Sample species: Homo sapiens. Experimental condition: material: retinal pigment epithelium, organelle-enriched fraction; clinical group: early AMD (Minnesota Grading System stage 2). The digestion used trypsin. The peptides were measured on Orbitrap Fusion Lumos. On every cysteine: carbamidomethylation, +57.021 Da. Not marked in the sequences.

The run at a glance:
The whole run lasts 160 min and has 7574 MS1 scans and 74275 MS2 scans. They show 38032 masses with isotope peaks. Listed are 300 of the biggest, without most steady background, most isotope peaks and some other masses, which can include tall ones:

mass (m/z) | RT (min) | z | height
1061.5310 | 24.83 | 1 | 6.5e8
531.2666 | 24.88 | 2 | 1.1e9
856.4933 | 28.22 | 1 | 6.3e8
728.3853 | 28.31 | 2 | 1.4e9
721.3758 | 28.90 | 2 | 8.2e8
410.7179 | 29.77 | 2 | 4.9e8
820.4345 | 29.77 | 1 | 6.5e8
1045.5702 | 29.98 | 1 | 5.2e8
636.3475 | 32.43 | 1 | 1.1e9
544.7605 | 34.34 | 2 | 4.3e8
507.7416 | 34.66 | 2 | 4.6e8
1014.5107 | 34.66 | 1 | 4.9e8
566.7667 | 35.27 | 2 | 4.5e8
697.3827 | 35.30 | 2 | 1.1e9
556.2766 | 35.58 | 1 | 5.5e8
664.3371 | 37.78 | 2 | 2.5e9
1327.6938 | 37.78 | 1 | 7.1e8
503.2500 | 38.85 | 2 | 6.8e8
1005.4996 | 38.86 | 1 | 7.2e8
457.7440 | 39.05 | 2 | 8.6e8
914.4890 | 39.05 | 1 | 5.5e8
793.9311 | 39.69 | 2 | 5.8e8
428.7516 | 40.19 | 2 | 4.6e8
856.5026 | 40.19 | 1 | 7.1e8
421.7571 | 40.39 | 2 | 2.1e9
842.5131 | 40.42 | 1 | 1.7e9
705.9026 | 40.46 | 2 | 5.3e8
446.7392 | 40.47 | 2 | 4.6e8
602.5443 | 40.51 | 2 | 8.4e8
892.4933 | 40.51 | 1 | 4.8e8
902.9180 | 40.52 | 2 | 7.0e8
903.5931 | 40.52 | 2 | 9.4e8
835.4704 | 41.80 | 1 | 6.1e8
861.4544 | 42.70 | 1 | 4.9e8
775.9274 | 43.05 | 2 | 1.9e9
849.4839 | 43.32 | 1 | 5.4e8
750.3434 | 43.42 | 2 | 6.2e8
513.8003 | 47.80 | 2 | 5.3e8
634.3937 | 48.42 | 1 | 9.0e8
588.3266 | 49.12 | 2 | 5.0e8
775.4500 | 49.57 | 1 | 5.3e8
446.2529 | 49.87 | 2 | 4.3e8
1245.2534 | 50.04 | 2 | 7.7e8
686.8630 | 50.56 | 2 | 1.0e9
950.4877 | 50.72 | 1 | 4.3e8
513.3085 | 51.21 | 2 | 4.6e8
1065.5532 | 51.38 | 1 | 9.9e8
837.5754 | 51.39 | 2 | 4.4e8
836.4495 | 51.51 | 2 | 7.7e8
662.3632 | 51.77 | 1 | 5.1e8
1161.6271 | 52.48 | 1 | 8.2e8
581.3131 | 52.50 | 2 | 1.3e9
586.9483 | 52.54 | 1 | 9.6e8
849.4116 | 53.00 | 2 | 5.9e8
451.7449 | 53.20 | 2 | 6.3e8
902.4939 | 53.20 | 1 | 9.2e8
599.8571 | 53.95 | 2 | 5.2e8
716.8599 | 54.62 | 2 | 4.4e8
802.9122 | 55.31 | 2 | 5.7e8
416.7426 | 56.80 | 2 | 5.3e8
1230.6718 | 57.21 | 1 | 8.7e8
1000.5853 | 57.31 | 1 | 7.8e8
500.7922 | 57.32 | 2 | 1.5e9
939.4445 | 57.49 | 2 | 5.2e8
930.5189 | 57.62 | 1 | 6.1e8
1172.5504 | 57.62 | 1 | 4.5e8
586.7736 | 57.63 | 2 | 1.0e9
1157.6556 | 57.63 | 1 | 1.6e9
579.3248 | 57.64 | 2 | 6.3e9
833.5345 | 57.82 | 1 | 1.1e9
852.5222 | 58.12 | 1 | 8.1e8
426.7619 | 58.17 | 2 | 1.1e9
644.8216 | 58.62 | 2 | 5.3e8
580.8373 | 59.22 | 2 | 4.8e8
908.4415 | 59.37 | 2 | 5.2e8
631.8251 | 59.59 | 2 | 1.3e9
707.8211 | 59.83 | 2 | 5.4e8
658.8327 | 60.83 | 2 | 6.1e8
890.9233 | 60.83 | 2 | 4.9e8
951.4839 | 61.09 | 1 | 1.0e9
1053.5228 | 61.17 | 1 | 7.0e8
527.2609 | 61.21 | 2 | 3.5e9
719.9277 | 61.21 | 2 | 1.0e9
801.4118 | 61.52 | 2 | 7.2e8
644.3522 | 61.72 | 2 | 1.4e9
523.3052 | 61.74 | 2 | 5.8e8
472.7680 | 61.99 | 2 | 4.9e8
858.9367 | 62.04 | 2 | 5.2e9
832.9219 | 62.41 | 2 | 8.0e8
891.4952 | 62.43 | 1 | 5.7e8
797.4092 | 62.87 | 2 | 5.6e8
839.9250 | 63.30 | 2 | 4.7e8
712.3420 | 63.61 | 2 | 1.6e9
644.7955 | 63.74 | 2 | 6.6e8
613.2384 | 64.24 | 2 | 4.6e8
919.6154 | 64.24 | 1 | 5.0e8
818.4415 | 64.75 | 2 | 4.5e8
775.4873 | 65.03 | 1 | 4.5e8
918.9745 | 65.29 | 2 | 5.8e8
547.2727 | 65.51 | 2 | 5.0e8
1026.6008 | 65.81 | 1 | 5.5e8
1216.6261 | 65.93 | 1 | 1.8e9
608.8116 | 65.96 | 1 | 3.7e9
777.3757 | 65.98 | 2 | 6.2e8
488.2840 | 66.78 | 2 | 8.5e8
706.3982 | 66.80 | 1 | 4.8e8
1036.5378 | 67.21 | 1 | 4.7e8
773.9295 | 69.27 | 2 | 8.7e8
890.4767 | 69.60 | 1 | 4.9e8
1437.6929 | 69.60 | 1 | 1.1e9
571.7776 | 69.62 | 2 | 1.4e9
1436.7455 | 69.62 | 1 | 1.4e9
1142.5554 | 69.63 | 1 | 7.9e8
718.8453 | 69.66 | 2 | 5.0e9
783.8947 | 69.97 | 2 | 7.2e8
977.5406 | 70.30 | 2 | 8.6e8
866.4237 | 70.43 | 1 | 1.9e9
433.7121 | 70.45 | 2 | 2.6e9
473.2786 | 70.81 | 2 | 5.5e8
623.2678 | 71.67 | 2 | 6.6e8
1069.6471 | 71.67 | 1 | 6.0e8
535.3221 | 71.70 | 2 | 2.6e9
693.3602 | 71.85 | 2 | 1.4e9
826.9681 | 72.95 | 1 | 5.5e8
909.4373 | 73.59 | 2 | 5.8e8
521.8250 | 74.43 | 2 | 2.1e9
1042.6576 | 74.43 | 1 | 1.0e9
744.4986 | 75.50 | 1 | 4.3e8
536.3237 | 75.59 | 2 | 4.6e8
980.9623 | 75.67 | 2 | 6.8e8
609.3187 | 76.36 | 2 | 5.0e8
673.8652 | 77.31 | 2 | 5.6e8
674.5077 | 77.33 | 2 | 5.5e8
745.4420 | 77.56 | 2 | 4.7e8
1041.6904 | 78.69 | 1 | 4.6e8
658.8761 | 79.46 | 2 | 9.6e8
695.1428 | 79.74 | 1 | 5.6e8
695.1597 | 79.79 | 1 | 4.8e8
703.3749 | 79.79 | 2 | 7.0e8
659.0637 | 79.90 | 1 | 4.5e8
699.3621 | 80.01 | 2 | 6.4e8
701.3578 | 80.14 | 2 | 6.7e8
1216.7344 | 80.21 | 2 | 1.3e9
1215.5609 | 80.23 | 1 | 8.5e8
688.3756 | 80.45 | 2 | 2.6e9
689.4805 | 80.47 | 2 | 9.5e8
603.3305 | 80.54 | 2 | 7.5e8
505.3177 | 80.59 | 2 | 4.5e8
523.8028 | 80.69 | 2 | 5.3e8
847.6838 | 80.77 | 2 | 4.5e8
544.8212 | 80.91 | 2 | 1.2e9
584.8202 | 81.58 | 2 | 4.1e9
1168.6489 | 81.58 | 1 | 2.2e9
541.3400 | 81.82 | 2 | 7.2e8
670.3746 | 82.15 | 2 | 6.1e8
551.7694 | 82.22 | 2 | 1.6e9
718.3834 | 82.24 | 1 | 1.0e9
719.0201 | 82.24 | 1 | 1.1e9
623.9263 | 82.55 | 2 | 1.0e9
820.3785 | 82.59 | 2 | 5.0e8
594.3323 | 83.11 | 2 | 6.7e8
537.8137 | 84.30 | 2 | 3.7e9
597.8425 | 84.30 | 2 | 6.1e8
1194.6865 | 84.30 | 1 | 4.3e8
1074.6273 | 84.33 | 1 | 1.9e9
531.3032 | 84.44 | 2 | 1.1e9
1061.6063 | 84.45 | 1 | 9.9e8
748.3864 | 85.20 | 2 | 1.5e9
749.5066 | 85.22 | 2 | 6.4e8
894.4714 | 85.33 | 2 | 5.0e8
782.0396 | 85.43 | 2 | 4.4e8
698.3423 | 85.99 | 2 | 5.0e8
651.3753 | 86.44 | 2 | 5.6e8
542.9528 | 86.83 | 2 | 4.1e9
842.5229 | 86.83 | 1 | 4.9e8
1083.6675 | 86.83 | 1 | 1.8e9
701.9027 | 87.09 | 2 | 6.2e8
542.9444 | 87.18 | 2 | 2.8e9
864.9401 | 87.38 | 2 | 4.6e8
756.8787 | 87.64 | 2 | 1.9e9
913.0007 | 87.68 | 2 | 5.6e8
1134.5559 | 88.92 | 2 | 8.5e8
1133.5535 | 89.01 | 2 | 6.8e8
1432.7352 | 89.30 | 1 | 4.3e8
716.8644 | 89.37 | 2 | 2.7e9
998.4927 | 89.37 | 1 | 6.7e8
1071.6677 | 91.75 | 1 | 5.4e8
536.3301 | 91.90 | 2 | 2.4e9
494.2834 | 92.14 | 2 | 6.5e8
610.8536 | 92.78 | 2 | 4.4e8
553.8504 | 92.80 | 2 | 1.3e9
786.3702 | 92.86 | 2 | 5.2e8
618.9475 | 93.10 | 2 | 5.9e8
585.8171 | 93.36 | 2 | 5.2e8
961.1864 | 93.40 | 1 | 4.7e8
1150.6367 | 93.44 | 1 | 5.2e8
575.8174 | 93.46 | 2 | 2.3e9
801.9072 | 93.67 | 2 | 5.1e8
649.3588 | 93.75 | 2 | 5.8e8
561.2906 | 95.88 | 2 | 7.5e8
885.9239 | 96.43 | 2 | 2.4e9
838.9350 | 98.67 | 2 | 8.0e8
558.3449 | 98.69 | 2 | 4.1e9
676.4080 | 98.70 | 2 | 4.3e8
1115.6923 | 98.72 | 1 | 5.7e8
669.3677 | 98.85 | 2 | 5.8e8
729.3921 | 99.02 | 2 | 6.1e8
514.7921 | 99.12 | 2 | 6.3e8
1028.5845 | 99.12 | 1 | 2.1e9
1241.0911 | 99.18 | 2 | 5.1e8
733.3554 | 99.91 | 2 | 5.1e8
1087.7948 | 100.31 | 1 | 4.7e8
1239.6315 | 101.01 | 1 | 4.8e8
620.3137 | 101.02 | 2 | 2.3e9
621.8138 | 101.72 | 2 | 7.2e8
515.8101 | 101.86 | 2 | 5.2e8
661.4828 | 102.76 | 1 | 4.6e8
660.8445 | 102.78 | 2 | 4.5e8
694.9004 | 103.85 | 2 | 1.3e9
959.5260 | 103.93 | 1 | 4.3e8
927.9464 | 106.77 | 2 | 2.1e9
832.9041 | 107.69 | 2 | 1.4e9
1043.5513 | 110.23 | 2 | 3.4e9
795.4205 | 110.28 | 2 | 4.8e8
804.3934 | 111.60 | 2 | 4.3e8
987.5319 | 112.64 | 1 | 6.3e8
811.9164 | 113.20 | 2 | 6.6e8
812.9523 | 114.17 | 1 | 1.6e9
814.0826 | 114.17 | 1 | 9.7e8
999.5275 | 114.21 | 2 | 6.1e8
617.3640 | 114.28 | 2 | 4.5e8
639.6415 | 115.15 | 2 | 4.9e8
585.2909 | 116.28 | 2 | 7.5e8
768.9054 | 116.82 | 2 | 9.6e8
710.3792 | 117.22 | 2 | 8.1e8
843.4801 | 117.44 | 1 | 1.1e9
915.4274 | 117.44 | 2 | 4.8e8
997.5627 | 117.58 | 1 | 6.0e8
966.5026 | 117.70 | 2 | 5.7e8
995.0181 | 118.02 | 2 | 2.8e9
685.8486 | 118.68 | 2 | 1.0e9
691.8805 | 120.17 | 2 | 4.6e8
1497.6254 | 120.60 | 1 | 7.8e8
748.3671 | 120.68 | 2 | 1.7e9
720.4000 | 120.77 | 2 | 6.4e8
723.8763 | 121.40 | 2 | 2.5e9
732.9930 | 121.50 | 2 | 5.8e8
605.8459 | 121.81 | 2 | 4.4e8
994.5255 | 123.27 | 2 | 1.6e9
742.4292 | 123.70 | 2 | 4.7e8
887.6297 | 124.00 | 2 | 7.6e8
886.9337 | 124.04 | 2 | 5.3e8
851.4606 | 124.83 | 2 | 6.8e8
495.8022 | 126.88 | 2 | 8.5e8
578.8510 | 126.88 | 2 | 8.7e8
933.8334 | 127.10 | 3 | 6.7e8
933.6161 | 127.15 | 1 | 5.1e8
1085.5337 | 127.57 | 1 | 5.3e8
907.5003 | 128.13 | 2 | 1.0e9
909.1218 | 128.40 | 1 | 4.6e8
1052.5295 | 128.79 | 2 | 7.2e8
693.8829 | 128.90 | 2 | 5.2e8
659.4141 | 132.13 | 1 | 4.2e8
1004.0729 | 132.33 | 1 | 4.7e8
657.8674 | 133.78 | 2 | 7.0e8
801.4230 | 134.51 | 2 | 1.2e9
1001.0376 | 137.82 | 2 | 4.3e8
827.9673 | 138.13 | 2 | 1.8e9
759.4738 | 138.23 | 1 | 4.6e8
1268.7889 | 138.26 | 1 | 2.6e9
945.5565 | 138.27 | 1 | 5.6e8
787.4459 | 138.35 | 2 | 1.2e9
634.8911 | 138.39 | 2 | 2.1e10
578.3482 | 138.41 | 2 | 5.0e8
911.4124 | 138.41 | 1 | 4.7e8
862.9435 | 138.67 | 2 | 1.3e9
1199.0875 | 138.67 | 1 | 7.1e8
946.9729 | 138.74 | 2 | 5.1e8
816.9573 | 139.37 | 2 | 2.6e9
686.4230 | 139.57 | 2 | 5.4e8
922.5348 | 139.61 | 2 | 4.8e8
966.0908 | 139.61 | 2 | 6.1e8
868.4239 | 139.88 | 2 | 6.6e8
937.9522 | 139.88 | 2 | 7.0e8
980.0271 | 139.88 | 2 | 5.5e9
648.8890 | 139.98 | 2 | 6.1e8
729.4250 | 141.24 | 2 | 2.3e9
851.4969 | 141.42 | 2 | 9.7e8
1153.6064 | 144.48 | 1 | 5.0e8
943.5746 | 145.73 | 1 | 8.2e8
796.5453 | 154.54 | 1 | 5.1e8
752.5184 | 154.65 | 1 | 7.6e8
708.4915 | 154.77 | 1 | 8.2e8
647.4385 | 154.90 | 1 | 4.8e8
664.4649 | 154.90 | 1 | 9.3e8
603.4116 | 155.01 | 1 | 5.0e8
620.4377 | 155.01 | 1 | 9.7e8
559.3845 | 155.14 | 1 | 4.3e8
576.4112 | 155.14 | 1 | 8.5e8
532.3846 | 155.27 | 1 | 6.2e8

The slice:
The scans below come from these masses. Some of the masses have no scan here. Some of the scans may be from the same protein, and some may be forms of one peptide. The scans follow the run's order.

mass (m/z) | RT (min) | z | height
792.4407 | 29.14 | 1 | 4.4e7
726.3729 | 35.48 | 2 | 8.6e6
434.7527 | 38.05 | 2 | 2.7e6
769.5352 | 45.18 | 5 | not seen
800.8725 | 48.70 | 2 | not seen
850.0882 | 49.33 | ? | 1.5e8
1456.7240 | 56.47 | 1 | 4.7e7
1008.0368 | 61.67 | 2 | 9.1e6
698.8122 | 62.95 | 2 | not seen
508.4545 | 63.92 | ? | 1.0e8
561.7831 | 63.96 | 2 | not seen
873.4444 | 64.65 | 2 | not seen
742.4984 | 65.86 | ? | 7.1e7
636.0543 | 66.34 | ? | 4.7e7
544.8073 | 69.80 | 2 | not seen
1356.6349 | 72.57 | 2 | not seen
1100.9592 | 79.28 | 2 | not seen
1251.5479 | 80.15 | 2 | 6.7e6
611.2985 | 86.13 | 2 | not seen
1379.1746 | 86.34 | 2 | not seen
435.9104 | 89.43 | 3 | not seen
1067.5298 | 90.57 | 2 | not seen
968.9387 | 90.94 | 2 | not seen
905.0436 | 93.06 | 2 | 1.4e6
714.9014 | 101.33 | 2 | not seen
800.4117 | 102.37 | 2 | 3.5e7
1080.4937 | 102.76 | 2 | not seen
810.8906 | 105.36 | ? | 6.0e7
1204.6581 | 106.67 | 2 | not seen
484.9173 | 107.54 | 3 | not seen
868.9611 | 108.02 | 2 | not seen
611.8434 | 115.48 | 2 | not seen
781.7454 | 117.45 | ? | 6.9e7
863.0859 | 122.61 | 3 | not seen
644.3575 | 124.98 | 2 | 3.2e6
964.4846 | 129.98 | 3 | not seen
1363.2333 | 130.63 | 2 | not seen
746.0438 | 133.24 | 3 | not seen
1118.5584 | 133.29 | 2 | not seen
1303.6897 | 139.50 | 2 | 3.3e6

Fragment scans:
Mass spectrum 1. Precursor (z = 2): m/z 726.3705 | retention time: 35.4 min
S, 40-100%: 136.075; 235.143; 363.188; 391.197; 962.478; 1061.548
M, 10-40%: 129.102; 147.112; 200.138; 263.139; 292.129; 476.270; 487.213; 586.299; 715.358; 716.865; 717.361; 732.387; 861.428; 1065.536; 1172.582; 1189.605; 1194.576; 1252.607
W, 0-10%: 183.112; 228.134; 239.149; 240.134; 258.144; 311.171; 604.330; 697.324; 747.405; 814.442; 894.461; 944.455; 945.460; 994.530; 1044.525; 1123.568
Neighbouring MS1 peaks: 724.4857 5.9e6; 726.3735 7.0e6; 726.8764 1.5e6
Ion assignments: 147.112 [y1 +K], 363.188 [y3 +SE], 476.270 [y4 +I], 604.330 [y5 +Q], 732.387 [y6 +Q], 861.428 [y7 +E], 962.478 [y8 +T], 1061.548 [y9 +V], 1189.605 [y10 +Q], 263.139 [b2 +VY], 391.197 [b3 +Q], 129.102 [y1-H2O], 258.144 [y2-H2O], 715.358 [y6-NH3], 945.460 [y8-NH3], 1044.525 [y9-NH3], 1172.582 [y10-NH3], 586.299 [y10-H2O(2+)], 235.143 [a2], 717.361 [p-H2O(2+)], 200.138 [int(QV-CO)], 228.134 [int(QV)], 292.129 [int(YQ)], 487.213 [int(TEQQ)], 136.075 [Imm-Y]
Match: VYQVTEQQISEK (prob. 99%)
Protein: Transport and Golgi organization protein 1 homolog (MIA3, Q5JRA6)

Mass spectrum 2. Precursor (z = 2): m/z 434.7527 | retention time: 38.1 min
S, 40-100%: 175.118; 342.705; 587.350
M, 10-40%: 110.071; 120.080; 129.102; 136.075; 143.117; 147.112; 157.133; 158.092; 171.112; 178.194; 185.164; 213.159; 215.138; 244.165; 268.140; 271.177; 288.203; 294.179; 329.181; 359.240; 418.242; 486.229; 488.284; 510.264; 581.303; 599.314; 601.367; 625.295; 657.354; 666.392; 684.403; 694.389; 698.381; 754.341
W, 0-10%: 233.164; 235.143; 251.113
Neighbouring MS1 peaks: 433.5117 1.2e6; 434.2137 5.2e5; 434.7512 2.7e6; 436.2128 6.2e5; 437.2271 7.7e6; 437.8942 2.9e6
Ion assignments: 175.118 [y1 +R], 288.203 [y2 +L], 359.240 [y3 +A], 488.284 [y4 +E], 601.367 [y5 +L], 268.140 [b2 +(-17.03)-QR], 510.264 [b4 +LE], 581.303 [b5 +A], 694.389 [b6 +L], 158.092 [y1-NH3], 271.177 [y2-NH3], 251.113 [b2-NH3], 666.392 [a6]
Match: (-17.03)-QRLEALR (prob. 99%)
Protein: Transmembrane and coiled-coil domain-containing protein 3 (TMCO3, Q6UWJ1) (or a close relative)

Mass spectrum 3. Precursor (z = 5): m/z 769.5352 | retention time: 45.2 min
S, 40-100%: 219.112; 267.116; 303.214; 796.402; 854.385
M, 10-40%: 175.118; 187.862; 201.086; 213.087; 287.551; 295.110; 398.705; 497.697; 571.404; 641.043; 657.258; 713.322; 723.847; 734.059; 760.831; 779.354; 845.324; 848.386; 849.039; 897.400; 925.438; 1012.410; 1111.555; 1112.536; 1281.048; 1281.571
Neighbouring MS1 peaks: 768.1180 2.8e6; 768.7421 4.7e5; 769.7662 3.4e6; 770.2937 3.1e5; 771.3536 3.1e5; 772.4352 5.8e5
Ion assignments: 175.118 [y1 +R], 303.214 [y2 +K], 796.402 [y7], 398.705 [y7(2+)], 925.438 [y8 +E], 1111.555 [y10 +SV], 723.847 [y13(2+) +PHT], 854.385 [y22(3+)], 897.400 [y23(3+) +E], 295.110 [b2 +YM], 1012.410 [b10], 267.116 [a2], 201.086 [int(AE)]
Match: YMGTESQGSAAAEPEDDSFHWTPHTSVEPGHSDKR (prob. 90%)
Protein: Transport and Golgi organization protein 1 homolog (MIA3, Q5JRA6)

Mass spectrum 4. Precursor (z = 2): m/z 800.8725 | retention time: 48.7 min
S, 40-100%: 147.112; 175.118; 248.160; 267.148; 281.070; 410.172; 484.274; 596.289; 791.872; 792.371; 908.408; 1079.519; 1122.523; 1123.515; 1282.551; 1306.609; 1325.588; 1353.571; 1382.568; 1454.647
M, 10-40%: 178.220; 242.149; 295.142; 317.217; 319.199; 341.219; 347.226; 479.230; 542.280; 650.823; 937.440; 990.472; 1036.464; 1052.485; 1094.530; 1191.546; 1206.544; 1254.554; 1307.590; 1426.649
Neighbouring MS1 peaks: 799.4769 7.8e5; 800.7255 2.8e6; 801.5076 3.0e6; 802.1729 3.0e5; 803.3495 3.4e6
Ion assignments: 147.112 [y1 +K], 248.160 [y2 +T], 319.199 [y3 +A], 479.230 [y4 +C], 596.289 [y10(2+)], 1306.609 [y11 +D], 295.142 [b2 +FF], 410.172 [b3 +D], 937.440 [b7], 1122.523 [b9 +NA], 1282.551 [b10 +C], 1353.571 [b11 +A], 1454.647 [b12 +T], 267.148 [a2], 1094.530 [a9], 1254.554 [a10], 1325.588 [a11], 1426.649 [a12], 791.872 [p-H2O(2+)], 792.371 [p-NH3(2+)]
Match: FFDLERENACATK (prob. 99%)
Protein: Inactive phospholipase D5 (PLD5, Q8N7P1)

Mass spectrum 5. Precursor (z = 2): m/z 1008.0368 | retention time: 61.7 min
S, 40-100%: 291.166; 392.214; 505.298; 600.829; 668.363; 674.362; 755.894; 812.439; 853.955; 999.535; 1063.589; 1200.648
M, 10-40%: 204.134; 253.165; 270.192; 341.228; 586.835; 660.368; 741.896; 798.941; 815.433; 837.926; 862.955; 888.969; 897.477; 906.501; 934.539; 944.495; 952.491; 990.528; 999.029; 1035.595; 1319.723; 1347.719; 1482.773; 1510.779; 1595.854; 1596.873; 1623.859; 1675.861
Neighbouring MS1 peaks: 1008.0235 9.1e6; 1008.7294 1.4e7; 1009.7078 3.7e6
Ion assignments: 204.134 [y2 +GK], 291.166 [y3 +S], 392.214 [y4 +T], 505.298 [y5 +L], 668.363 [y6 +Y], 815.433 [y7 +F], 952.491 [y8 +H], 837.926 [y15(2+)], 270.192 [b2 +LR], 341.228 [b3 +A], 934.539 [b9], 1063.589 [b10 +E], 1200.648 [b11 +H], 600.829 [b11(2+)], 1347.719 [b12 +F], 674.362 [b12(2+)], 1510.779 [b13 +Y], 755.894 [b13(2+)], 1623.859 [b14 +L], 812.439 [b14(2+)], 862.955 [b15(2+) +T], 253.165 [b2-NH3], 853.955 [b15-H2O(2+)], 897.477 [b16-H2O(2+)], 1035.595 [a10], 1319.723 [a12], 999.029 [p-H2O(2+)], 999.535 [p-NH3(2+)]
Match: LRAPPNATLEHFYLTSGK (prob. 99%)
Protein: Ceramide synthase 2 (CERS2, Q96G23)

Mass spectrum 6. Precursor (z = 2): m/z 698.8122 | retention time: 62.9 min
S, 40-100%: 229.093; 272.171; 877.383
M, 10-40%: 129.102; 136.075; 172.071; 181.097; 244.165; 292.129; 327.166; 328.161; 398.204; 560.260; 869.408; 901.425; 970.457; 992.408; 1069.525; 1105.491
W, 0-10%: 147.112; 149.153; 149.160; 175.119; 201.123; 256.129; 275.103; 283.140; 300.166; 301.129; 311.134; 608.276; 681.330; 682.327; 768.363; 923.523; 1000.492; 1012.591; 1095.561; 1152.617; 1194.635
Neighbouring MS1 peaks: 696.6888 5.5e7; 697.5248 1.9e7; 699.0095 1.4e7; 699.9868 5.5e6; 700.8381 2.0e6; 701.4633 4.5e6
Ion assignments: 147.112 [y1 +K], 877.383 [y8], 992.408 [y9 +D], 1105.491 [y10 +I], 292.129 [b2 +YQ], 129.102 [y1-H2O], 201.123 [y2-NH3], 608.276 [y11-H2O(2+)], 275.103 [b2-NH3], 136.075 [Imm-Y]
Match: YQIDPD(-18.01)ACFSAK (prob. 30%); or YQIDPDACFS(-18.01)AK (prob. 5%); or something unlisted (prob. 65%)
These differ only in where the modification sits.
Protein: Non-selective voltage-gated ion channel VDAC1 (VDAC1, P21796), if the peptide is right

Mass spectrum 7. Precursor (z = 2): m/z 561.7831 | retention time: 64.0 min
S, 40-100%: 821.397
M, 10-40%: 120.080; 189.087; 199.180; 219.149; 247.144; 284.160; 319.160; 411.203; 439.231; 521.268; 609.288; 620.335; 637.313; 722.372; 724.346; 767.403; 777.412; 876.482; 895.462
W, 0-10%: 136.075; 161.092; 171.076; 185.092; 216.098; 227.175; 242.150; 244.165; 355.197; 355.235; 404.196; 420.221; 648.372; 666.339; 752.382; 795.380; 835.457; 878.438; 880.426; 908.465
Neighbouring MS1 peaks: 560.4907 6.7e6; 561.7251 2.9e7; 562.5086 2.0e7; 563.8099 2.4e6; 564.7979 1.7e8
Ion assignments: 637.313 [y5], 319.160 [y5(2+)], 724.346 [y6 +S], 821.397 [y7 +P], 411.203 [y7(2+)], 189.087 [b2 +TS], 171.076 [b2-H2O], 284.160 [b3-H2O], 161.092 [a2], 185.092 [int(PS)], 120.080 [Imm-F]
Match: TSLPSPMFSR (prob. 90%)
Protein: Oxysterol-binding protein-related protein 1 (OSBPL1A, Q9BXW6)

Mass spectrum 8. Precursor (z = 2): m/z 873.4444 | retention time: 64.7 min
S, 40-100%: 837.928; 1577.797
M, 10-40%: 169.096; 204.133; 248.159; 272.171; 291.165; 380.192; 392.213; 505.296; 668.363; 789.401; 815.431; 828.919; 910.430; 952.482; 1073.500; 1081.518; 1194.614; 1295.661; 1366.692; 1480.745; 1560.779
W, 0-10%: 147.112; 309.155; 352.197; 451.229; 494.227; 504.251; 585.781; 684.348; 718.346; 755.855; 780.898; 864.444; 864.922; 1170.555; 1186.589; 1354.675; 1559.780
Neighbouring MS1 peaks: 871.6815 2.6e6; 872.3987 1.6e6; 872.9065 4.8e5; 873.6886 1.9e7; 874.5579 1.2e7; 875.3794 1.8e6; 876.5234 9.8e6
Against scan 5, the neutral mass is about 269.18 Da lighter. The peaks in common include scan 5's y2, y3, y4, y5, y6, y7, y8 and y15(2+). Moved by the same mass: that scan's b14 to 1354.675 (b12 here).
Ion assignments: 147.112 [y1 +K], 204.133 [y2 +G], 291.165 [y3 +S], 392.213 [y4 +T], 505.296 [y5 +L], 668.363 [y6 +Y], 815.431 [y7 +F], 952.482 [y8 +H], 1081.518 [y9 +E], 1194.614 [y10 +L], 1295.661 [y11 +T], 1366.692 [y12 +A], 1480.745 [y13 +N], 1577.797 [y14 +P], 789.401 [y14(2+)], 837.928 [y15(2+) +P], 169.096 [b2 +AP], 380.192 [b4 +PN], 451.229 [b5 +A], 1354.675 [b12], 1559.780 [y14-H2O], 1560.779 [y14-NH3], 780.898 [y14-NH3(2+)], 828.919 [y15-H2O(2+)], 352.197 [a4], 864.444 [p-H2O(2+)], 864.922 [p-NH3(2+)], 309.155 [int(PPN)]
Match: APPNATLEHFYLTSGK (prob. 99%)
Protein: Ceramide synthase 2 (CERS2, Q96G23)

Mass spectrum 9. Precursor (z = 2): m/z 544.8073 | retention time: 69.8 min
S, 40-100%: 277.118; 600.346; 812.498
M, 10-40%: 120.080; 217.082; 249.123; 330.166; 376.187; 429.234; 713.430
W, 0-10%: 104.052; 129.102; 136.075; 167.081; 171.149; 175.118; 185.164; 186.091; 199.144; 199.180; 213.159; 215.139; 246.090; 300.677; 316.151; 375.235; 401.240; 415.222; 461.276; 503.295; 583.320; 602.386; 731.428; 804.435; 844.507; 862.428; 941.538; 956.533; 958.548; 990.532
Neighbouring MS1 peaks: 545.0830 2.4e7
Ion assignments: 175.118 [y1 +R], 375.235 [y3 +SI], 503.295 [y4 +Q], 600.346 [y5 +P], 300.677 [y5(2+)], 713.430 [y6 +I], 812.498 [y7 +V], 941.538 [y8 +E], 277.118 [b2 +FE], 376.187 [b3 +V], 583.320 [y5-NH3], 249.123 [a2], 185.164 [int(VI-CO)], 213.159 [int(VI)], 120.080 [Imm-F]
Match: FEVIPQSIR (prob. 99%)
Protein: Transmembrane 9 superfamily member 4 (TM9SF4, Q92544)

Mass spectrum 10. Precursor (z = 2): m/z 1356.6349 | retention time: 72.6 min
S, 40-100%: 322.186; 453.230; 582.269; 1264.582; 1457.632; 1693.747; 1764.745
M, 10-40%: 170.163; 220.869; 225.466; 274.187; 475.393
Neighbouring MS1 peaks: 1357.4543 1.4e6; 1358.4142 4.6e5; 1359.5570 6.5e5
Ion assignments: 1457.632 [y12], 1693.747 [y14 +HV], 1764.745 [y15 +A], 1264.582 [y22(2+)], 322.186 [b3 +LAH], 453.230 [b4 +M], 582.269 [b5 +E]
Match: LAHMEPVVAAHVGDNYLCDYQGPR (prob. 90%)
Protein: Haloacid dehalogenase-like hydrolase domain-containing protein 3 (HDHD3, Q9BSH5)

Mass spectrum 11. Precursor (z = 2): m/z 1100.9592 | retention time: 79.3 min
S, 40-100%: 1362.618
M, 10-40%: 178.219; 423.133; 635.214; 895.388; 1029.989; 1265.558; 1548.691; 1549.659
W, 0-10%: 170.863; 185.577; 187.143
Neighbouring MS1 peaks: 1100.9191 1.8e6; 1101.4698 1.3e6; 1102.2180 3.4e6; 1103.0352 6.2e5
Ion assignments: 895.388 [y7], 1265.558 [y11], 1362.618 [y12 +P], 1548.691 [y13 +W], 423.133 [b3 +DFC], 635.214 [b5-H2O]
Match: DFCTEWPAALDSDEKCEK (prob. 90%)
Protein: Small ribosomal subunit protein mS35 (MRPS35, P82673)

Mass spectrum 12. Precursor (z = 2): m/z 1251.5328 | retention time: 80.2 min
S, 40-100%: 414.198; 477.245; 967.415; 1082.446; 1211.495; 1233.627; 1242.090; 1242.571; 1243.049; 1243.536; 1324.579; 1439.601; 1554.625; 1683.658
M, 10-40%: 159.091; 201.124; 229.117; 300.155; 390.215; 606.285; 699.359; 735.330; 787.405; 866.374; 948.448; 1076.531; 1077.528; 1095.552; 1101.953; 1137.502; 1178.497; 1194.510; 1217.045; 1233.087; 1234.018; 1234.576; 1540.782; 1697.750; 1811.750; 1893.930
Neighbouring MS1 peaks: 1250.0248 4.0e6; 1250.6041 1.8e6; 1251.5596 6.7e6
Ion assignments: 390.215 [y3 +GWK], 477.245 [y4 +S], 606.285 [y5 +E], 735.330 [y6 +E], 866.374 [y7 +M], 967.415 [y8 +T], 1082.446 [y9 +D], 1211.495 [y10 +E], 1324.579 [y11 +I], 1439.601 [y12 +D], 1554.625 [y13 +D], 1683.658 [y14 +E], 1811.750 [y15 +K], 1101.953 [y18(2+) +NYN], 229.117 [b2 +DI], 300.155 [b3 +A], 414.198 [b4 +N], 948.448 [b8], 1178.497 [b10 +DD], 201.124 [a2], 159.091 [Imm-W]
Match: DIANYNKEDDIEDTMEESGWK (prob. 99%)
Protein: Transmembrane 9 superfamily member 4 (TM9SF4, Q92544)

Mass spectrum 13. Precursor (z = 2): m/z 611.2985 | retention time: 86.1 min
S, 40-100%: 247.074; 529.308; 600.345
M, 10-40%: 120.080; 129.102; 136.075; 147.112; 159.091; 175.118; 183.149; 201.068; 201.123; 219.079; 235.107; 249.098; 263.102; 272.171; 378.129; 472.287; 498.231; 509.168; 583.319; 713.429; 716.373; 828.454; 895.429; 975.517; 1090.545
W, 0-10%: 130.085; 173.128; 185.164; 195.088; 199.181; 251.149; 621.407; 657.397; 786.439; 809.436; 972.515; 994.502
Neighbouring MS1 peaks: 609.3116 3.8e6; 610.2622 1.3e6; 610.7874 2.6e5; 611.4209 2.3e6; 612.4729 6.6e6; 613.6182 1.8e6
Ion assignments: 175.118 [y1 +R], 472.287 [y4 +PSI], 529.308 [y5 +G], 600.345 [y6 +A], 713.429 [y7 +I], 828.454 [y8 +D], 975.517 [y9 +F], 1090.545 [y10 +D], 247.074 [b2 +MD], 509.168 [b4 +FD], 583.319 [y6-NH3], 219.079 [a2], 173.128 [int(SI-CO)], 201.123 [int(SI)], 235.107 [int(DF-CO)], 263.102 [int(DF)], 378.129 [int(DFD)], 120.080 [Imm-F]
Match: MDFDIAGPSIR (prob. 99%)
Protein: Non-selective voltage-gated ion channel VDAC1 (VDAC1, P21796)

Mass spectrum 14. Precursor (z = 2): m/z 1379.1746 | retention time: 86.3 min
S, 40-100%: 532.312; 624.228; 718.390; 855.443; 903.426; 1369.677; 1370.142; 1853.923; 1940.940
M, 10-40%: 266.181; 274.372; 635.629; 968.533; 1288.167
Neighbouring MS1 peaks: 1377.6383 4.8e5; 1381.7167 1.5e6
Ion assignments: 532.312 [y5], 718.390 [y6 +W], 855.443 [y7 +H], 968.533 [y8 +L], 1853.923 [y17], 1940.940 [y18 +S], 903.426 [b8], 1369.677 [p-H2O(2+)], 1370.142 [p-NH3(2+)]
Match: VDVYTTHSPAGTSVQNMLHWSQAVK via the M+1 peak (prob. 90%)
Protein: Lysosomal acid lipase/cholesteryl ester hydrolase (LIPA, P38571)

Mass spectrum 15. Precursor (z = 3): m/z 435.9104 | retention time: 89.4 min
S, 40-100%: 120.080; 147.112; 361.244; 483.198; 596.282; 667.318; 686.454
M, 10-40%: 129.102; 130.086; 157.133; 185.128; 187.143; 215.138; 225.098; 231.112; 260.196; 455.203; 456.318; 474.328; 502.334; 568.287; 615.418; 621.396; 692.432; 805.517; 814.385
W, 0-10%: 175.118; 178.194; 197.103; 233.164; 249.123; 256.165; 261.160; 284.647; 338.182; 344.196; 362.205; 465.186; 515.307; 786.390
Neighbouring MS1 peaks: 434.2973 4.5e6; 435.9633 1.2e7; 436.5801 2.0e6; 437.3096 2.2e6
Ion assignments: 147.112 [y1 +K], 260.196 [y2 +I], 361.244 [y3 +T], 474.328 [y4 +L], 621.396 [y5 +F], 692.432 [y6 +A], 805.517 [y7 +I], 515.307 [y9(2+) +SH], 129.102 [y1-H2O], 130.086 [y1-NH3], 456.318 [y4-H2O], 483.198 [b4-H2O], 596.282 [b5-H2O], 667.318 [b6-H2O], 814.385 [b7-H2O], 249.123 [a2], 157.133 [int(IA-CO)], 185.128 [int(IA)], 187.143 [int(LT-CO)], 197.103 [int(SH-CO)], 215.138 [int(LT)], 225.098 [int(SH)], 233.164 [int(FL-CO)], 261.160 [int(FL)], 338.182 [int(SHI)], 344.196 [int(FLT-H2O)], 362.205 [int(FLT)], 120.080 [Imm-F]
Match: EFSHIAFLTIK (prob. 99%)
Protein: Lysosomal protective protein (CTSA, P10619)

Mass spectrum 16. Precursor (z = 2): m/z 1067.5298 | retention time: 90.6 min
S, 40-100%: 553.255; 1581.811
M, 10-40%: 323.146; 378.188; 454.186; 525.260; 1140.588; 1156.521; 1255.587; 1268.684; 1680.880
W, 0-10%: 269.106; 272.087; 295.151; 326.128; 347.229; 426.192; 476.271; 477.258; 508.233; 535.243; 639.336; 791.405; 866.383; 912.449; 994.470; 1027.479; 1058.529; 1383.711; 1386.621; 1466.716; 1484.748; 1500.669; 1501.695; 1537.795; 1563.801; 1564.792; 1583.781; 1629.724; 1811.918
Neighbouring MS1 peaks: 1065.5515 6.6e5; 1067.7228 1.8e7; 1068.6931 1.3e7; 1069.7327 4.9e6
Ion assignments: 1140.588 [y10], 1268.684 [y11 +K], 1383.711 [y12 +D], 1484.748 [y13 +T], 1581.811 [y14 +P], 791.405 [y14(2+)], 1680.880 [y15 +V], 1811.918 [y16 +M], 323.146 [b4], 454.186 [b5 +M], 553.255 [b6 +V], 866.383 [b9 +PTD], 994.470 [b10 +K], 912.449 [y8-H2O], 1563.801 [y14-H2O], 1564.792 [y14-NH3], 535.243 [b6-H2O], 295.151 [a4], 426.192 [a5], 525.260 [a6], 1058.529 [p-H2O(2+)], 269.106 [int(HM)], 326.128 [int(GHM)]
Match: GAGHMVPTDKPLAAFTMFSR (prob. 90%)
Protein: Lysosomal protective protein (CTSA, P10619)
Further peaks fit a co-eluting peptide: DSSSQENMVEDCLYETVK (2+, m/z 1067.45): 347.229 [y3], 476.271 [y4], 639.336 [y5], 1027.479 [y8], 1156.521 [y9], 1255.587 [y10], 1386.621 [y11], 1500.669 [y12], 1629.724 [y13]

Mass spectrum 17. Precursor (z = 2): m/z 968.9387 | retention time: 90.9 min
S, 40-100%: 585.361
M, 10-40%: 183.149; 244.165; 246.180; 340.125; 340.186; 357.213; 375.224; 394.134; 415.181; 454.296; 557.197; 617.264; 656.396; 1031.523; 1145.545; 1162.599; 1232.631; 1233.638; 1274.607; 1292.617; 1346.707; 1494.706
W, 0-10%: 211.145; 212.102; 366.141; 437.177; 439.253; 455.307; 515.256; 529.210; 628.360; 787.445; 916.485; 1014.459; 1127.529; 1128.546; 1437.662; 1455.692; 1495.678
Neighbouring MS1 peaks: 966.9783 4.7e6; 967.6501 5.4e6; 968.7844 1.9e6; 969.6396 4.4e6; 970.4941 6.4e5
Ion assignments: none made
Match: unassigned

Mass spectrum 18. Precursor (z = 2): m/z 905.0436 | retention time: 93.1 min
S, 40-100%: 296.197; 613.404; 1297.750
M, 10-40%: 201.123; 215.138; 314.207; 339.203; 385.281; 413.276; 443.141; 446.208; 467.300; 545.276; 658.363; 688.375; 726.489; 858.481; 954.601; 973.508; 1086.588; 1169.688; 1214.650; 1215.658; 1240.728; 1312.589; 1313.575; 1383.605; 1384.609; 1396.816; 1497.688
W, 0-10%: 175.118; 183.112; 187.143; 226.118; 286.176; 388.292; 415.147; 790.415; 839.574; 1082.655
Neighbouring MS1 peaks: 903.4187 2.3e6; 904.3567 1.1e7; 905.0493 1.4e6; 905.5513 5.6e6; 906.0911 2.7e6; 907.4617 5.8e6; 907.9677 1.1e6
Ion assignments: 388.292 [y3 +LKK], 613.404 [y5 +PQ], 726.489 [y6 +I], 839.574 [y7 +I], 954.601 [y8 +D], 1082.655 [y9 +Q], 1169.688 [y10 +S], 1240.728 [y11 +A], 1297.750 [y12 +G], 1396.816 [y13 +V], 201.123 [b2 +VT], 314.207 [b3 +L], 413.276 [b4 +V], 183.112 [b2-H2O], 296.197 [b3-H2O], 385.281 [a4], 187.143 [int(TL-CO)], 215.138 [int(TL)], 226.118 [int(PQ)], 339.203 [int(IPQ)], 467.300 [int(PQLK)]
Match: VTLVVGASQDIIPQLKK (prob. 99%)
Protein: Catechol O-methyltransferase (COMT, P21964)

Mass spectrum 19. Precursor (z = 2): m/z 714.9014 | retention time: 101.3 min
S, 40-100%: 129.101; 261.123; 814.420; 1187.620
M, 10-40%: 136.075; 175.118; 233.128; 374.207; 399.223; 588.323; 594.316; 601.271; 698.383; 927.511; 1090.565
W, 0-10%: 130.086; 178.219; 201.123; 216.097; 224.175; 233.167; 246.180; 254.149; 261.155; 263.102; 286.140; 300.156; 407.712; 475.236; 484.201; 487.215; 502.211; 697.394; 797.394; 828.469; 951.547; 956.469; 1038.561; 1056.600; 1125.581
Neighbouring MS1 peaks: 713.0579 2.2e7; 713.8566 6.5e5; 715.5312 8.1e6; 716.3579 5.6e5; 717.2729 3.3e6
Ion assignments: 175.118 [y1 +R], 475.236 [y4 +GWG], 588.323 [y5 +L], 814.420 [y7 +PE], 407.712 [y7(2+)], 927.511 [y8 +L], 1090.565 [y9 +Y], 1187.620 [y10 +P], 594.316 [y10(2+)], 797.394 [y7-NH3], 224.175 [b2-H2O], 233.128 [int(PY-CO)], 261.123 [int(PY)], 300.156 [int(ELG)], 374.207 [int(LPY)], 136.075 [Imm-Y]
Match: KLPYLPELGWGR (prob. 99%)
Protein: Chloride channel protein 2 (CLCN2, P51788)

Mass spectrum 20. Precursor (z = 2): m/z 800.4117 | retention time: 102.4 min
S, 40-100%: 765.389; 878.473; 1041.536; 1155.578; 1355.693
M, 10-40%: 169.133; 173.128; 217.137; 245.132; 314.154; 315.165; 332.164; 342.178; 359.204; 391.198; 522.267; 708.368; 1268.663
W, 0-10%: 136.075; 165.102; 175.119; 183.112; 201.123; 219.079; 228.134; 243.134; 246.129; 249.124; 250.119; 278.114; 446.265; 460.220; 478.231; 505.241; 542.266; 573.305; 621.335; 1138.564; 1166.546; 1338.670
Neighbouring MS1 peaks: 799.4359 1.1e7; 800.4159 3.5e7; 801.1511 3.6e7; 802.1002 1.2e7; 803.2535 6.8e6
Ion assignments: 175.119 [y1 +R], 359.204 [y3 +PS], 522.267 [y4 +Y], 621.335 [y5 +V], 708.368 [y6 +S], 765.389 [y7 +G], 878.473 [y8 +L], 1041.536 [y9 +Y], 1155.578 [y10 +N], 1268.663 [y11 +I], 1355.693 [y12 +S], 245.132 [b2 +LM], 332.164 [b3 +S], 1338.670 [b12], 342.178 [y3-NH3], 505.241 [y4-NH3], 314.154 [b3-H2O], 542.266 [b5-NH3], 217.137 [a2], 173.128 [int(SI-CO)], 183.112 [int(SI-H2O)], 201.123 [int(SI)], 219.079 [int(MS)], 228.134 [int(IN)], 250.119 [int(NY-CO)], 278.114 [int(NY)], 315.165 [int(SIN)], 391.198 [int(INY)], 478.231 [int(SINY)], 136.075 [Imm-Y]
Match: LMSINYLGSVYPSR (prob. 99%)
Protein: 3-ketodihydrosphingosine reductase (KDSR, Q06136)

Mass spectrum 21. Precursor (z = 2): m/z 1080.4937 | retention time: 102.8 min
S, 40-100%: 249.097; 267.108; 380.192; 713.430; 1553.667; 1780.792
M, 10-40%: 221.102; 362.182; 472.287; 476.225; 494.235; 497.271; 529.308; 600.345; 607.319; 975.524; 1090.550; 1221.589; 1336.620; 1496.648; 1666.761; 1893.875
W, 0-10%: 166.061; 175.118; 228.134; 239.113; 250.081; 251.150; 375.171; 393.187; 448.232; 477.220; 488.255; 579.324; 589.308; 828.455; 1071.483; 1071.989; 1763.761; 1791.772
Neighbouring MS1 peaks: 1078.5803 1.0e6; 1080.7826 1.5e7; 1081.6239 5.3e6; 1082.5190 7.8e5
Against scan 13, this peptide measures about 938.39 Da heavier. Shared peaks include scan 13's y1, y4, y5, y6, y7, y8, y9 and y10.
Ion assignments: 175.118 [y1 +R], 472.287 [y4 +PSI], 529.308 [y5 +G], 600.345 [y6 +A], 713.430 [y7 +I], 828.455 [y8 +D], 975.524 [y9 +F], 1090.550 [y10 +D], 1221.589 [y11 +M], 1336.620 [y12 +D], 1496.648 [y13 +C], 1553.667 [y14 +G], 1666.761 [y15 +L], 1780.792 [y16 +N], 1893.875 [y17 +I], 267.108 [b2 +EH], 380.192 [b3 +I], 494.235 [b4 +N], 607.319 [b5 +L], 1763.761 [y16-NH3], 249.097 [b2-H2O], 362.182 [b3-H2O], 476.225 [b4-H2O], 589.308 [b5-H2O], 239.113 [a2], 579.324 [a5], 1071.483 [p-H2O(2+)], 1071.989 [p-NH3(2+)], 228.134 [int(IN)], 251.150 [int(HI)]
Match: EHINLGCDMDFDIAGPSIR (prob. 99%)
Protein: Non-selective voltage-gated ion channel VDAC1 (VDAC1, P21796)

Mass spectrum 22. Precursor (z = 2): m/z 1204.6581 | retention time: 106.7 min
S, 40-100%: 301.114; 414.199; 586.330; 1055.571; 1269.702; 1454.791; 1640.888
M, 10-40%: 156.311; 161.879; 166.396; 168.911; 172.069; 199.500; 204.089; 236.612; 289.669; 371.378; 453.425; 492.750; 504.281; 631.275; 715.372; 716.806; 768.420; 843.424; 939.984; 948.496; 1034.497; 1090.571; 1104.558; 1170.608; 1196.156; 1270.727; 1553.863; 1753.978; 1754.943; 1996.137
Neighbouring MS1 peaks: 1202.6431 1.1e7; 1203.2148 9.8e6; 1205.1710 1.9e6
Ion assignments: 586.330 [y6], 715.372 [y7 +E], 843.424 [y8 +Q], 1055.571 [y10 +VI], 1170.608 [y11 +D], 1454.791 [y14 +GKV], 1553.863 [y15 +V], 1640.888 [y16 +S], 1753.978 [y17 +I], 172.069 [b2 +NG], 301.114 [b3 +E], 414.199 [b4 +I], 768.420 [b7 +LQI], 1196.156 [p-NH3(2+)]
Match: NGEILQISVGKVDVIQEPGLSGR (prob. 99%)
Protein: Thioredoxin-related transmembrane protein 4 (TMX4, Q9H1E5)

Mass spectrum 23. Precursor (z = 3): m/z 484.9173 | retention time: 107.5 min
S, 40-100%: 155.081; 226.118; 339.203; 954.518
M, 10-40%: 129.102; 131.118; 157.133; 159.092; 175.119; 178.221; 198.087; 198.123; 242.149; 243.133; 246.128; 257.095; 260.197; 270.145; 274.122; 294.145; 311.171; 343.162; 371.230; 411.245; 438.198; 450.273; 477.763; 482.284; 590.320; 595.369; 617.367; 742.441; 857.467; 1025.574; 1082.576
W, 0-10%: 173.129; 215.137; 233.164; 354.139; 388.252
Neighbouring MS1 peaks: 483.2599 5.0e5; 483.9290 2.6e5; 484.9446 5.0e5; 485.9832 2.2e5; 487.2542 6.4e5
Ion assignments: 175.119 [y1 +R], 411.245 [y3 +HV], 482.284 [y4 +A], 595.369 [y5 +L], 742.441 [y6 +F], 857.467 [y7 +D], 954.518 [y8 +P], 477.763 [y8(2+)], 1082.576 [y10 +GA], 590.320 [y11(2+) +P], 274.122 [b2 +IC], 246.128 [a2], 226.118 [int(PGA)], 438.198 [int(PGAPD)]
Match: ICPGAPDFLAHVR (prob. 99%)
Protein: Catechol O-methyltransferase (COMT, P21964)

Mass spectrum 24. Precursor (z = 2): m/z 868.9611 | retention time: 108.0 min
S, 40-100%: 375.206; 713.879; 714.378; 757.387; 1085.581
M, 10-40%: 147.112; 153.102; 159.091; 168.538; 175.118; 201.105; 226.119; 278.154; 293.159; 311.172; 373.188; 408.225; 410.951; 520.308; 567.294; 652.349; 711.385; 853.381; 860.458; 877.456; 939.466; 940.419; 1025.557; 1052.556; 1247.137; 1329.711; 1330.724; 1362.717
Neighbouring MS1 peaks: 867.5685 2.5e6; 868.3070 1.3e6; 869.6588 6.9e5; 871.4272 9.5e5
Ion assignments: 147.112 [y1 +K], 278.154 [y2 +M], 375.206 [y3 +P], 860.458 [y7], 1085.581 [y9 +PQ], 1329.711 [y11 +PF], 713.879 [y12(2+) +P], 311.172 [b3 +(-17.03)-QKA], 408.225 [b4 +P], 652.349 [b6 +PF], 877.456 [b8 +PQ], 1362.717 [b12], 293.159 [b3-H2O], 226.119 [int(PQ)], 373.188 [int(FPQ)], 567.294 [int(PPFPQ)], 711.385 [int(PQPQFI)], 714.378 [y12(2+) iso1], 1330.724 [y11 iso1]
Match: (-17.03)-QKAPPFPQPQFIPMK (prob. 99%)
Protein: Tyrosine-protein kinase transmembrane receptor ROR2 (ROR2, Q01974)

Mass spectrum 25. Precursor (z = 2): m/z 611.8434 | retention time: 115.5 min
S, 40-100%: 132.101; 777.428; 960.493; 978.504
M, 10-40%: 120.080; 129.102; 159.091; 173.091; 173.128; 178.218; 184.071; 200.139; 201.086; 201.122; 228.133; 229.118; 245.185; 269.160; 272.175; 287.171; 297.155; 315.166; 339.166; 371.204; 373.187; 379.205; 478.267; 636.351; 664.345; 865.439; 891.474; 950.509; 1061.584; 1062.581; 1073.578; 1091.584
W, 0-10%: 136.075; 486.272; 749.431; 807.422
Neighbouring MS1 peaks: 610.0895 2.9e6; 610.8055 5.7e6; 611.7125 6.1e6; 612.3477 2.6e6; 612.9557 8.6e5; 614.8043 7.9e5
Ion assignments: 132.101 [y1 +L], 245.185 [y2 +I], 478.267 [b4], 664.345 [b5 +W], 777.428 [b6 +I], 891.474 [b8 +GG], 978.504 [b9 +S], 1091.584 [b10 +I], 960.493 [b9-H2O], 1073.578 [b10-H2O], 636.351 [a5], 749.431 [a6], 950.509 [a9], 173.128 [int(SI-CO)], 201.122 [int(SI)], 228.133 [int(IGG)], 315.166 [int(IGGS)], 373.187 [int(SVW)], 486.272 [int(SVWI)], 136.075 [Imm-Y], 159.091 [Imm-W]
Match: KYSVWIGGSIL (prob. 99%)
Protein: Actin, cytoplasmic 1 (ACTB, P60709) (or a close relative)

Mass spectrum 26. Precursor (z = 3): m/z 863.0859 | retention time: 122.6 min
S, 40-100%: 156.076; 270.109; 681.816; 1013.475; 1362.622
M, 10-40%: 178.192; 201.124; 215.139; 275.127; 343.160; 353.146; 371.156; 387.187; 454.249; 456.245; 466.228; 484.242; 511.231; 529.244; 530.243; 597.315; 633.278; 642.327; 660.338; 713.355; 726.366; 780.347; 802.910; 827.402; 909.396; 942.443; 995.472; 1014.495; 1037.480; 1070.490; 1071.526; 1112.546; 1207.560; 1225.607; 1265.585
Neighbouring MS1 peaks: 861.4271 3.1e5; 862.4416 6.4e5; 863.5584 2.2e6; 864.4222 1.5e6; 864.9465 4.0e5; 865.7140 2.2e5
Ion assignments: 156.076 [y1 +H], 633.278 [y5], 780.347 [y6 +F], 909.396 [y7 +E], 1037.480 [y8 +K], 1265.585 [y10 +PM], 1362.622 [y11 +P], 681.816 [y11(2+)], 270.109 [b3 +PGD], 371.156 [b4 +T], 484.242 [b5 +I], 597.315 [b6 +L], 726.366 [b7 +E], 827.402 [b8 +T], 1013.475 [b10 +GE], 1112.546 [b11 +V], 275.127 [y2-H2O], 353.146 [b4-H2O], 466.228 [b5-H2O], 995.472 [b10-H2O], 343.160 [a4], 456.245 [a5], 215.139 [int(TI)], 387.187 [int(GDTI)], 454.249 [int(PPMK)]
Match: PGDTILETGEVIPPMKEFPDQHH (prob. 99%)
Protein: NADH dehydrogenase [ubiquinone] 1 beta subcomplex subunit 6 (NDUFB6, O95139)

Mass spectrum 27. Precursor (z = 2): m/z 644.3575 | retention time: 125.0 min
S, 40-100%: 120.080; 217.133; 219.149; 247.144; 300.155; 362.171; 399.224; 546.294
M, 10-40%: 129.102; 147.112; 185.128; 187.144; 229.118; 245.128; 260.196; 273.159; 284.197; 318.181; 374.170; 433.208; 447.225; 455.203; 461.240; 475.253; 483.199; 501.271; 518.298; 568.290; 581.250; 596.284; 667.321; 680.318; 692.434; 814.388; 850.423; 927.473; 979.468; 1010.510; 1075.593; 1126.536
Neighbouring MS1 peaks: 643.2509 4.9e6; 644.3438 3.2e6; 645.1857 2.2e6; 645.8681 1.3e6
Compared with scan 15, the neutral mass is about 18.01 Da lighter. Recurring here: scan 15's y1, y2 and y6.
Ion assignments: 147.112 [y1 +K], 260.196 [y2 +I], 692.434 [y6], 483.199 [b4], 596.284 [b5 +I], 667.321 [b6 +A], 814.388 [b7 +F], 927.473 [b8 +L], 129.102 [y1-H2O], 1010.510 [b9-H2O], 455.203 [a4], 568.290 [a5], 120.080 [Imm-F]
Match: EFS(-18.01)HIAFLTIK (prob. 55%); or E(-18.01)FSHIAFLTIK (prob. 30%); or something unlisted (prob. 15%)
These differ only in where the modification sits.
Protein: Lysosomal protective protein (CTSA, P10619)

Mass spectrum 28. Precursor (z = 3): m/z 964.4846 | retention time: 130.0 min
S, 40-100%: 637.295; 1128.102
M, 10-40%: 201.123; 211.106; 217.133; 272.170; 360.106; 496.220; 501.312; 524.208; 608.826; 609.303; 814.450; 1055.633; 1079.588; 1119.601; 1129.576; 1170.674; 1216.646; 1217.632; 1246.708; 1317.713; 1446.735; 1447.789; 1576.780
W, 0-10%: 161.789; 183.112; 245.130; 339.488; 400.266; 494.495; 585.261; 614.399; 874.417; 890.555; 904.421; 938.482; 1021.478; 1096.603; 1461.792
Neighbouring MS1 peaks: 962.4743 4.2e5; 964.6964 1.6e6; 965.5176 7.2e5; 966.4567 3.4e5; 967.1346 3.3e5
Ion assignments: 272.170 [y2 +PR], 400.266 [y3 +K], 501.312 [y4 +T], 614.399 [y5 +L], 890.555 [y7 +YI], 1246.708 [y10 +NNQ], 1461.792 [y12 +SQ], 1576.780 [y13 +D], 211.106 [b2-H2O], 201.123 [a2], 360.106 [int(EDD)]
Match: EVEDDLGLSMLIDSQNNQYILTKPR (prob. 90%)
Protein: Transmembrane and coiled-coil domain-containing protein 3 (TMCO3, Q6UWJ1)
Further peaks fit a co-eluting peptide: GEEAHLPPVSDLTVEFDKLNLQNIGR (3+, m/z 964.50): 524.208 [b5], 637.295 [b6], 814.450 [y7], 1055.633 [y9]

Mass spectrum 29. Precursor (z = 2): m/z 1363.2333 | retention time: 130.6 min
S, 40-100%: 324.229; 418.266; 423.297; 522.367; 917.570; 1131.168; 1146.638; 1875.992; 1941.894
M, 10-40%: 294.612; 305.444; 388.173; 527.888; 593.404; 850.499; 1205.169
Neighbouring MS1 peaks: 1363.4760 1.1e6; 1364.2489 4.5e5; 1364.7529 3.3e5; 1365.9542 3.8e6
Ion assignments: 418.266 [y4], 917.570 [y9], 1146.638 [y11 +ND], 423.297 [b4], 522.367 [b5 +V], 593.404 [b6 +A], 850.499 [b8 +QE], 324.229 [int(PIL)]
Match: VPILVAQEGESSQQLNDSSVIISALK (prob. 90%)
Protein: Prostaglandin E synthase 2 (PTGES2, Q9H7Z7)

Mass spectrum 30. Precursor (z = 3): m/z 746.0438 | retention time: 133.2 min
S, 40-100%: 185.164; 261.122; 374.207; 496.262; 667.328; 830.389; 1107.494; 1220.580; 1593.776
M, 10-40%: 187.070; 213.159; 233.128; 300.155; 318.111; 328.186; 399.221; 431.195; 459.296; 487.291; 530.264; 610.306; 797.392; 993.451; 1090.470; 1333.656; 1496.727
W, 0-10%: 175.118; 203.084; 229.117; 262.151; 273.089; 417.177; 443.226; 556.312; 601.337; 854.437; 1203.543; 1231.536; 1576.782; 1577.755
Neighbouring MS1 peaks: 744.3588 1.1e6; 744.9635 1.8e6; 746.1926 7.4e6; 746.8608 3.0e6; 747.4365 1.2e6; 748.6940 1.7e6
Ion assignments: 175.118 [y1 +R], 262.151 [y2 +S], 496.262 [y4 +PH], 610.306 [y5 +N], 667.328 [y6 +G], 830.389 [y7 +Y], 993.451 [y8 +Y], 1107.494 [y9 +N], 1220.580 [y10 +I], 1333.656 [y11 +L], 1496.727 [y12 +Y], 1593.776 [y13 +P], 797.392 [y13(2+)], 213.159 [b2 +VL], 328.186 [b3 +D], 399.221 [b4 +A], 530.264 [b5 +M], 1090.470 [y9-NH3], 1203.543 [y10-NH3], 185.164 [a2], 187.070 [int(DA)], 203.084 [int(AM)], 229.117 [int(LD)], 233.128 [int(PY-CO)], 261.122 [int(PY)], 300.155 [int(LDA)], 318.111 [int(DAM)], 374.207 [int(LPY)], 431.195 [int(LDAM)], 487.291 [int(LPYL)], 601.337 [int(PYLIN)]
Match: VLDAMLPYLINYYGNPHSR (prob. 99%)
Protein: Cysteine desulfurase (NFS1, Q9Y697)

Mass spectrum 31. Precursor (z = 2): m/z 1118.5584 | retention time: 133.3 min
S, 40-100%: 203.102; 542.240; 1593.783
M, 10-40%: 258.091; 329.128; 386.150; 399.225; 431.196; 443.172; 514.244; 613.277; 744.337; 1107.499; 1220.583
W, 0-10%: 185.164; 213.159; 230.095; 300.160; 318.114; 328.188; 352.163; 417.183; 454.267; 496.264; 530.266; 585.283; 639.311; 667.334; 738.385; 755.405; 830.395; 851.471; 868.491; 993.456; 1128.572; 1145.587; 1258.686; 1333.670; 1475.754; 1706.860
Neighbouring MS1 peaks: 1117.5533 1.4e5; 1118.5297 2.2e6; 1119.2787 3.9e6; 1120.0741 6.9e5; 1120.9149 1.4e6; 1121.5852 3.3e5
Same neutral mass as scan 30, at another charge and at about the same time. Shared peaks include that scan's y4, y6, y7, y8, y9, y10, y11 and y13.
Ion assignments: 496.264 [y4], 667.334 [y6 +GN], 830.395 [y7 +Y], 993.456 [y8 +Y], 1107.499 [y9 +N], 1220.583 [y10 +I], 1333.670 [y11 +L], 1593.783 [y13 +PY], 1706.860 [y14 +L], 213.159 [b2 +VL], 328.188 [b3 +D], 399.225 [b4 +A], 530.266 [b5 +M], 185.164 [a2], 318.114 [int(DAM)], 431.196 [int(LDAM)]
Match: VLDAMLPYLINYYGNPHSR (prob. 99%)
Protein: Cysteine desulfurase (NFS1, Q9Y697)

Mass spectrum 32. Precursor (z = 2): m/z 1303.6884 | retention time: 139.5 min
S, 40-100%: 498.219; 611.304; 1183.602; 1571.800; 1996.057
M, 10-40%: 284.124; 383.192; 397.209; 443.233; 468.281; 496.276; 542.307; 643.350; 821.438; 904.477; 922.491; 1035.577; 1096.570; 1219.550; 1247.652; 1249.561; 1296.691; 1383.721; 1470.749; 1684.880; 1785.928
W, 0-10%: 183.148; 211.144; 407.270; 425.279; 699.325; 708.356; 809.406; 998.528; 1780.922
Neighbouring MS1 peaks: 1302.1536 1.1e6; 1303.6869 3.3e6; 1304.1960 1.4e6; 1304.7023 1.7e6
Ion assignments: 443.233 [y4], 542.307 [y5 +V], 643.350 [y6 +T], 1096.570 [y11], 1183.602 [y12 +S], 1296.691 [y13 +L], 1383.721 [y14 +S], 1470.749 [y15 +S], 1571.800 [y16 +T], 1684.880 [y17 +I], 1785.928 [y18 +T], 1996.057 [y20 +PL], 998.528 [y20(2+)], 211.144 [b2 +IP], 397.209 [b4 +AD], 496.276 [b5 +V], 611.304 [b6 +D], 708.356 [b7 +P], 821.438 [b8 +L], 922.491 [b9 +T], 1035.577 [b10 +I], 904.477 [b9-H2O], 183.148 [a2], 468.281 [a5], 284.124 [int(PAD)], 383.192 [int(PADV)], 498.219 [int(PADVD)]
Match: IPADVDPLTITSSLSSD(-18.01)GVLTVNGPR (prob. 70%); or IPADVDPLTITSSLSS(-18.01)DGVLTVNGPR (prob. 20%); or something unlisted (prob. 10%)
These differ only in where the modification sits.
Protein: Alpha-crystallin B chain (CRYAB, P02511)

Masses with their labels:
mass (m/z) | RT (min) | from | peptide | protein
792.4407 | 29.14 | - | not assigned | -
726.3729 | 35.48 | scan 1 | VYQVTEQQISEK | MIA3
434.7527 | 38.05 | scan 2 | (-17.03)-QRLEALR | TMCO3 (or a close relative)
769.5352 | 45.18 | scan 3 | YMGTESQGSAAAEPEDDSFHWTPHTSVEPGHSDKR | MIA3
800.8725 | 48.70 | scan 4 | FFDLERENACATK | PLD5
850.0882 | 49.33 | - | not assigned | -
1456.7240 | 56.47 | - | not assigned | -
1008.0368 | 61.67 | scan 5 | LRAPPNATLEHFYLTSGK | CERS2
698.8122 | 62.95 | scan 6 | YQIDPD(-18.01)ACFSAK (only a guess) | VDAC1, if the peptide is right
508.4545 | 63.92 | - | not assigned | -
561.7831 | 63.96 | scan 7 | TSLPSPMFSR | OSBPL1A
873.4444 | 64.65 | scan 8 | APPNATLEHFYLTSGK | CERS2
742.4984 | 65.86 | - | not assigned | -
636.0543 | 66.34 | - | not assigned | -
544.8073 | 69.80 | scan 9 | FEVIPQSIR | TM9SF4
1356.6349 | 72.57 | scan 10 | LAHMEPVVAAHVGDNYLCDYQGPR | HDHD3
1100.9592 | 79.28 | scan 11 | DFCTEWPAALDSDEKCEK | MRPS35
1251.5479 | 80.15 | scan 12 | DIANYNKEDDIEDTMEESGWK | TM9SF4
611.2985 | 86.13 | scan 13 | MDFDIAGPSIR | VDAC1
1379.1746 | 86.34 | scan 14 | VDVYTTHSPAGTSVQNMLHWSQAVK via the M+1 peak | LIPA
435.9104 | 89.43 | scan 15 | EFSHIAFLTIK | CTSA
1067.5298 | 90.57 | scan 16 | GAGHMVPTDKPLAAFTMFSR | CTSA
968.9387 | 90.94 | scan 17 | not assigned | -
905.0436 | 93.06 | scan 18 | VTLVVGASQDIIPQLKK | COMT
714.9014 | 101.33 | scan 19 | KLPYLPELGWGR | CLCN2
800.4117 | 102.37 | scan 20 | LMSINYLGSVYPSR | KDSR
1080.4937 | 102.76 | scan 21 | EHINLGCDMDFDIAGPSIR | VDAC1
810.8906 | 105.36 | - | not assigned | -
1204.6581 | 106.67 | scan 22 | NGEILQISVGKVDVIQEPGLSGR | TMX4
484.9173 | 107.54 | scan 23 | ICPGAPDFLAHVR | COMT
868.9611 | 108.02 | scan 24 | (-17.03)-QKAPPFPQPQFIPMK | ROR2
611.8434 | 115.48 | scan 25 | KYSVWIGGSIL | ACTB (or a close relative)
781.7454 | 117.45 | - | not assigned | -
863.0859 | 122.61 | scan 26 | PGDTILETGEVIPPMKEFPDQHH | NDUFB6
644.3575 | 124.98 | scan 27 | EFS(-18.01)HIAFLTIK (site uncertain) | CTSA
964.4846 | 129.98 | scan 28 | EVEDDLGLSMLIDSQNNQYILTKPR | TMCO3
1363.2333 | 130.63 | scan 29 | VPILVAQEGESSQQLNDSSVIISALK | PTGES2
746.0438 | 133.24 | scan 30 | VLDAMLPYLINYYGNPHSR | NFS1
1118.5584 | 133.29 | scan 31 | VLDAMLPYLINYYGNPHSR | NFS1
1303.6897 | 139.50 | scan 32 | IPADVDPLTITSSLSSD(-18.01)GVLTVNGPR (site uncertain) | CRYAB

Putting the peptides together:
- Scans 1 and 3: 2 peptides of Transport and Golgi organization protein 1 homolog (MIA3, Q5JRA6). These scans cover residues 886-920 and 1208-1219 of its 1907 residues.
- Scans 2 and 28: 2 peptides of Transmembrane and coiled-coil domain-containing protein 3 (TMCO3, Q6UWJ1). These scans cover residues 137-143 and 235-259 of its 677 residues. 1 of the peptides could also come from a close relative.
- Scans 5 and 8: 2 peptides of Ceramide synthase 2 (CERS2, Q96G23). These scans cover residues 76-93 of its 380 residues.
- Scans 9 and 12: 2 peptides of Transmembrane 9 superfamily member 4 (TM9SF4, Q92544). These scans cover residues 207-215 and 308-328 of its 642 residues.
- Scans 13 and 21: 2 peptides of Non-selective voltage-gated ion channel VDAC1 (VDAC1, P21796). These scans cover residues 121-139 of its 283 residues. Scan 6 may belong here too.
- Scans 15, 16 and 27: 2 peptides of Lysosomal protective protein (CTSA, P10619). These scans cover residues 443-473 of its 480 residues.
- Scans 18 and 23: 2 peptides of Catechol O-methyltransferase (COMT, P21964). These scans cover residues 162-178 and 222-234 of its 271 residues.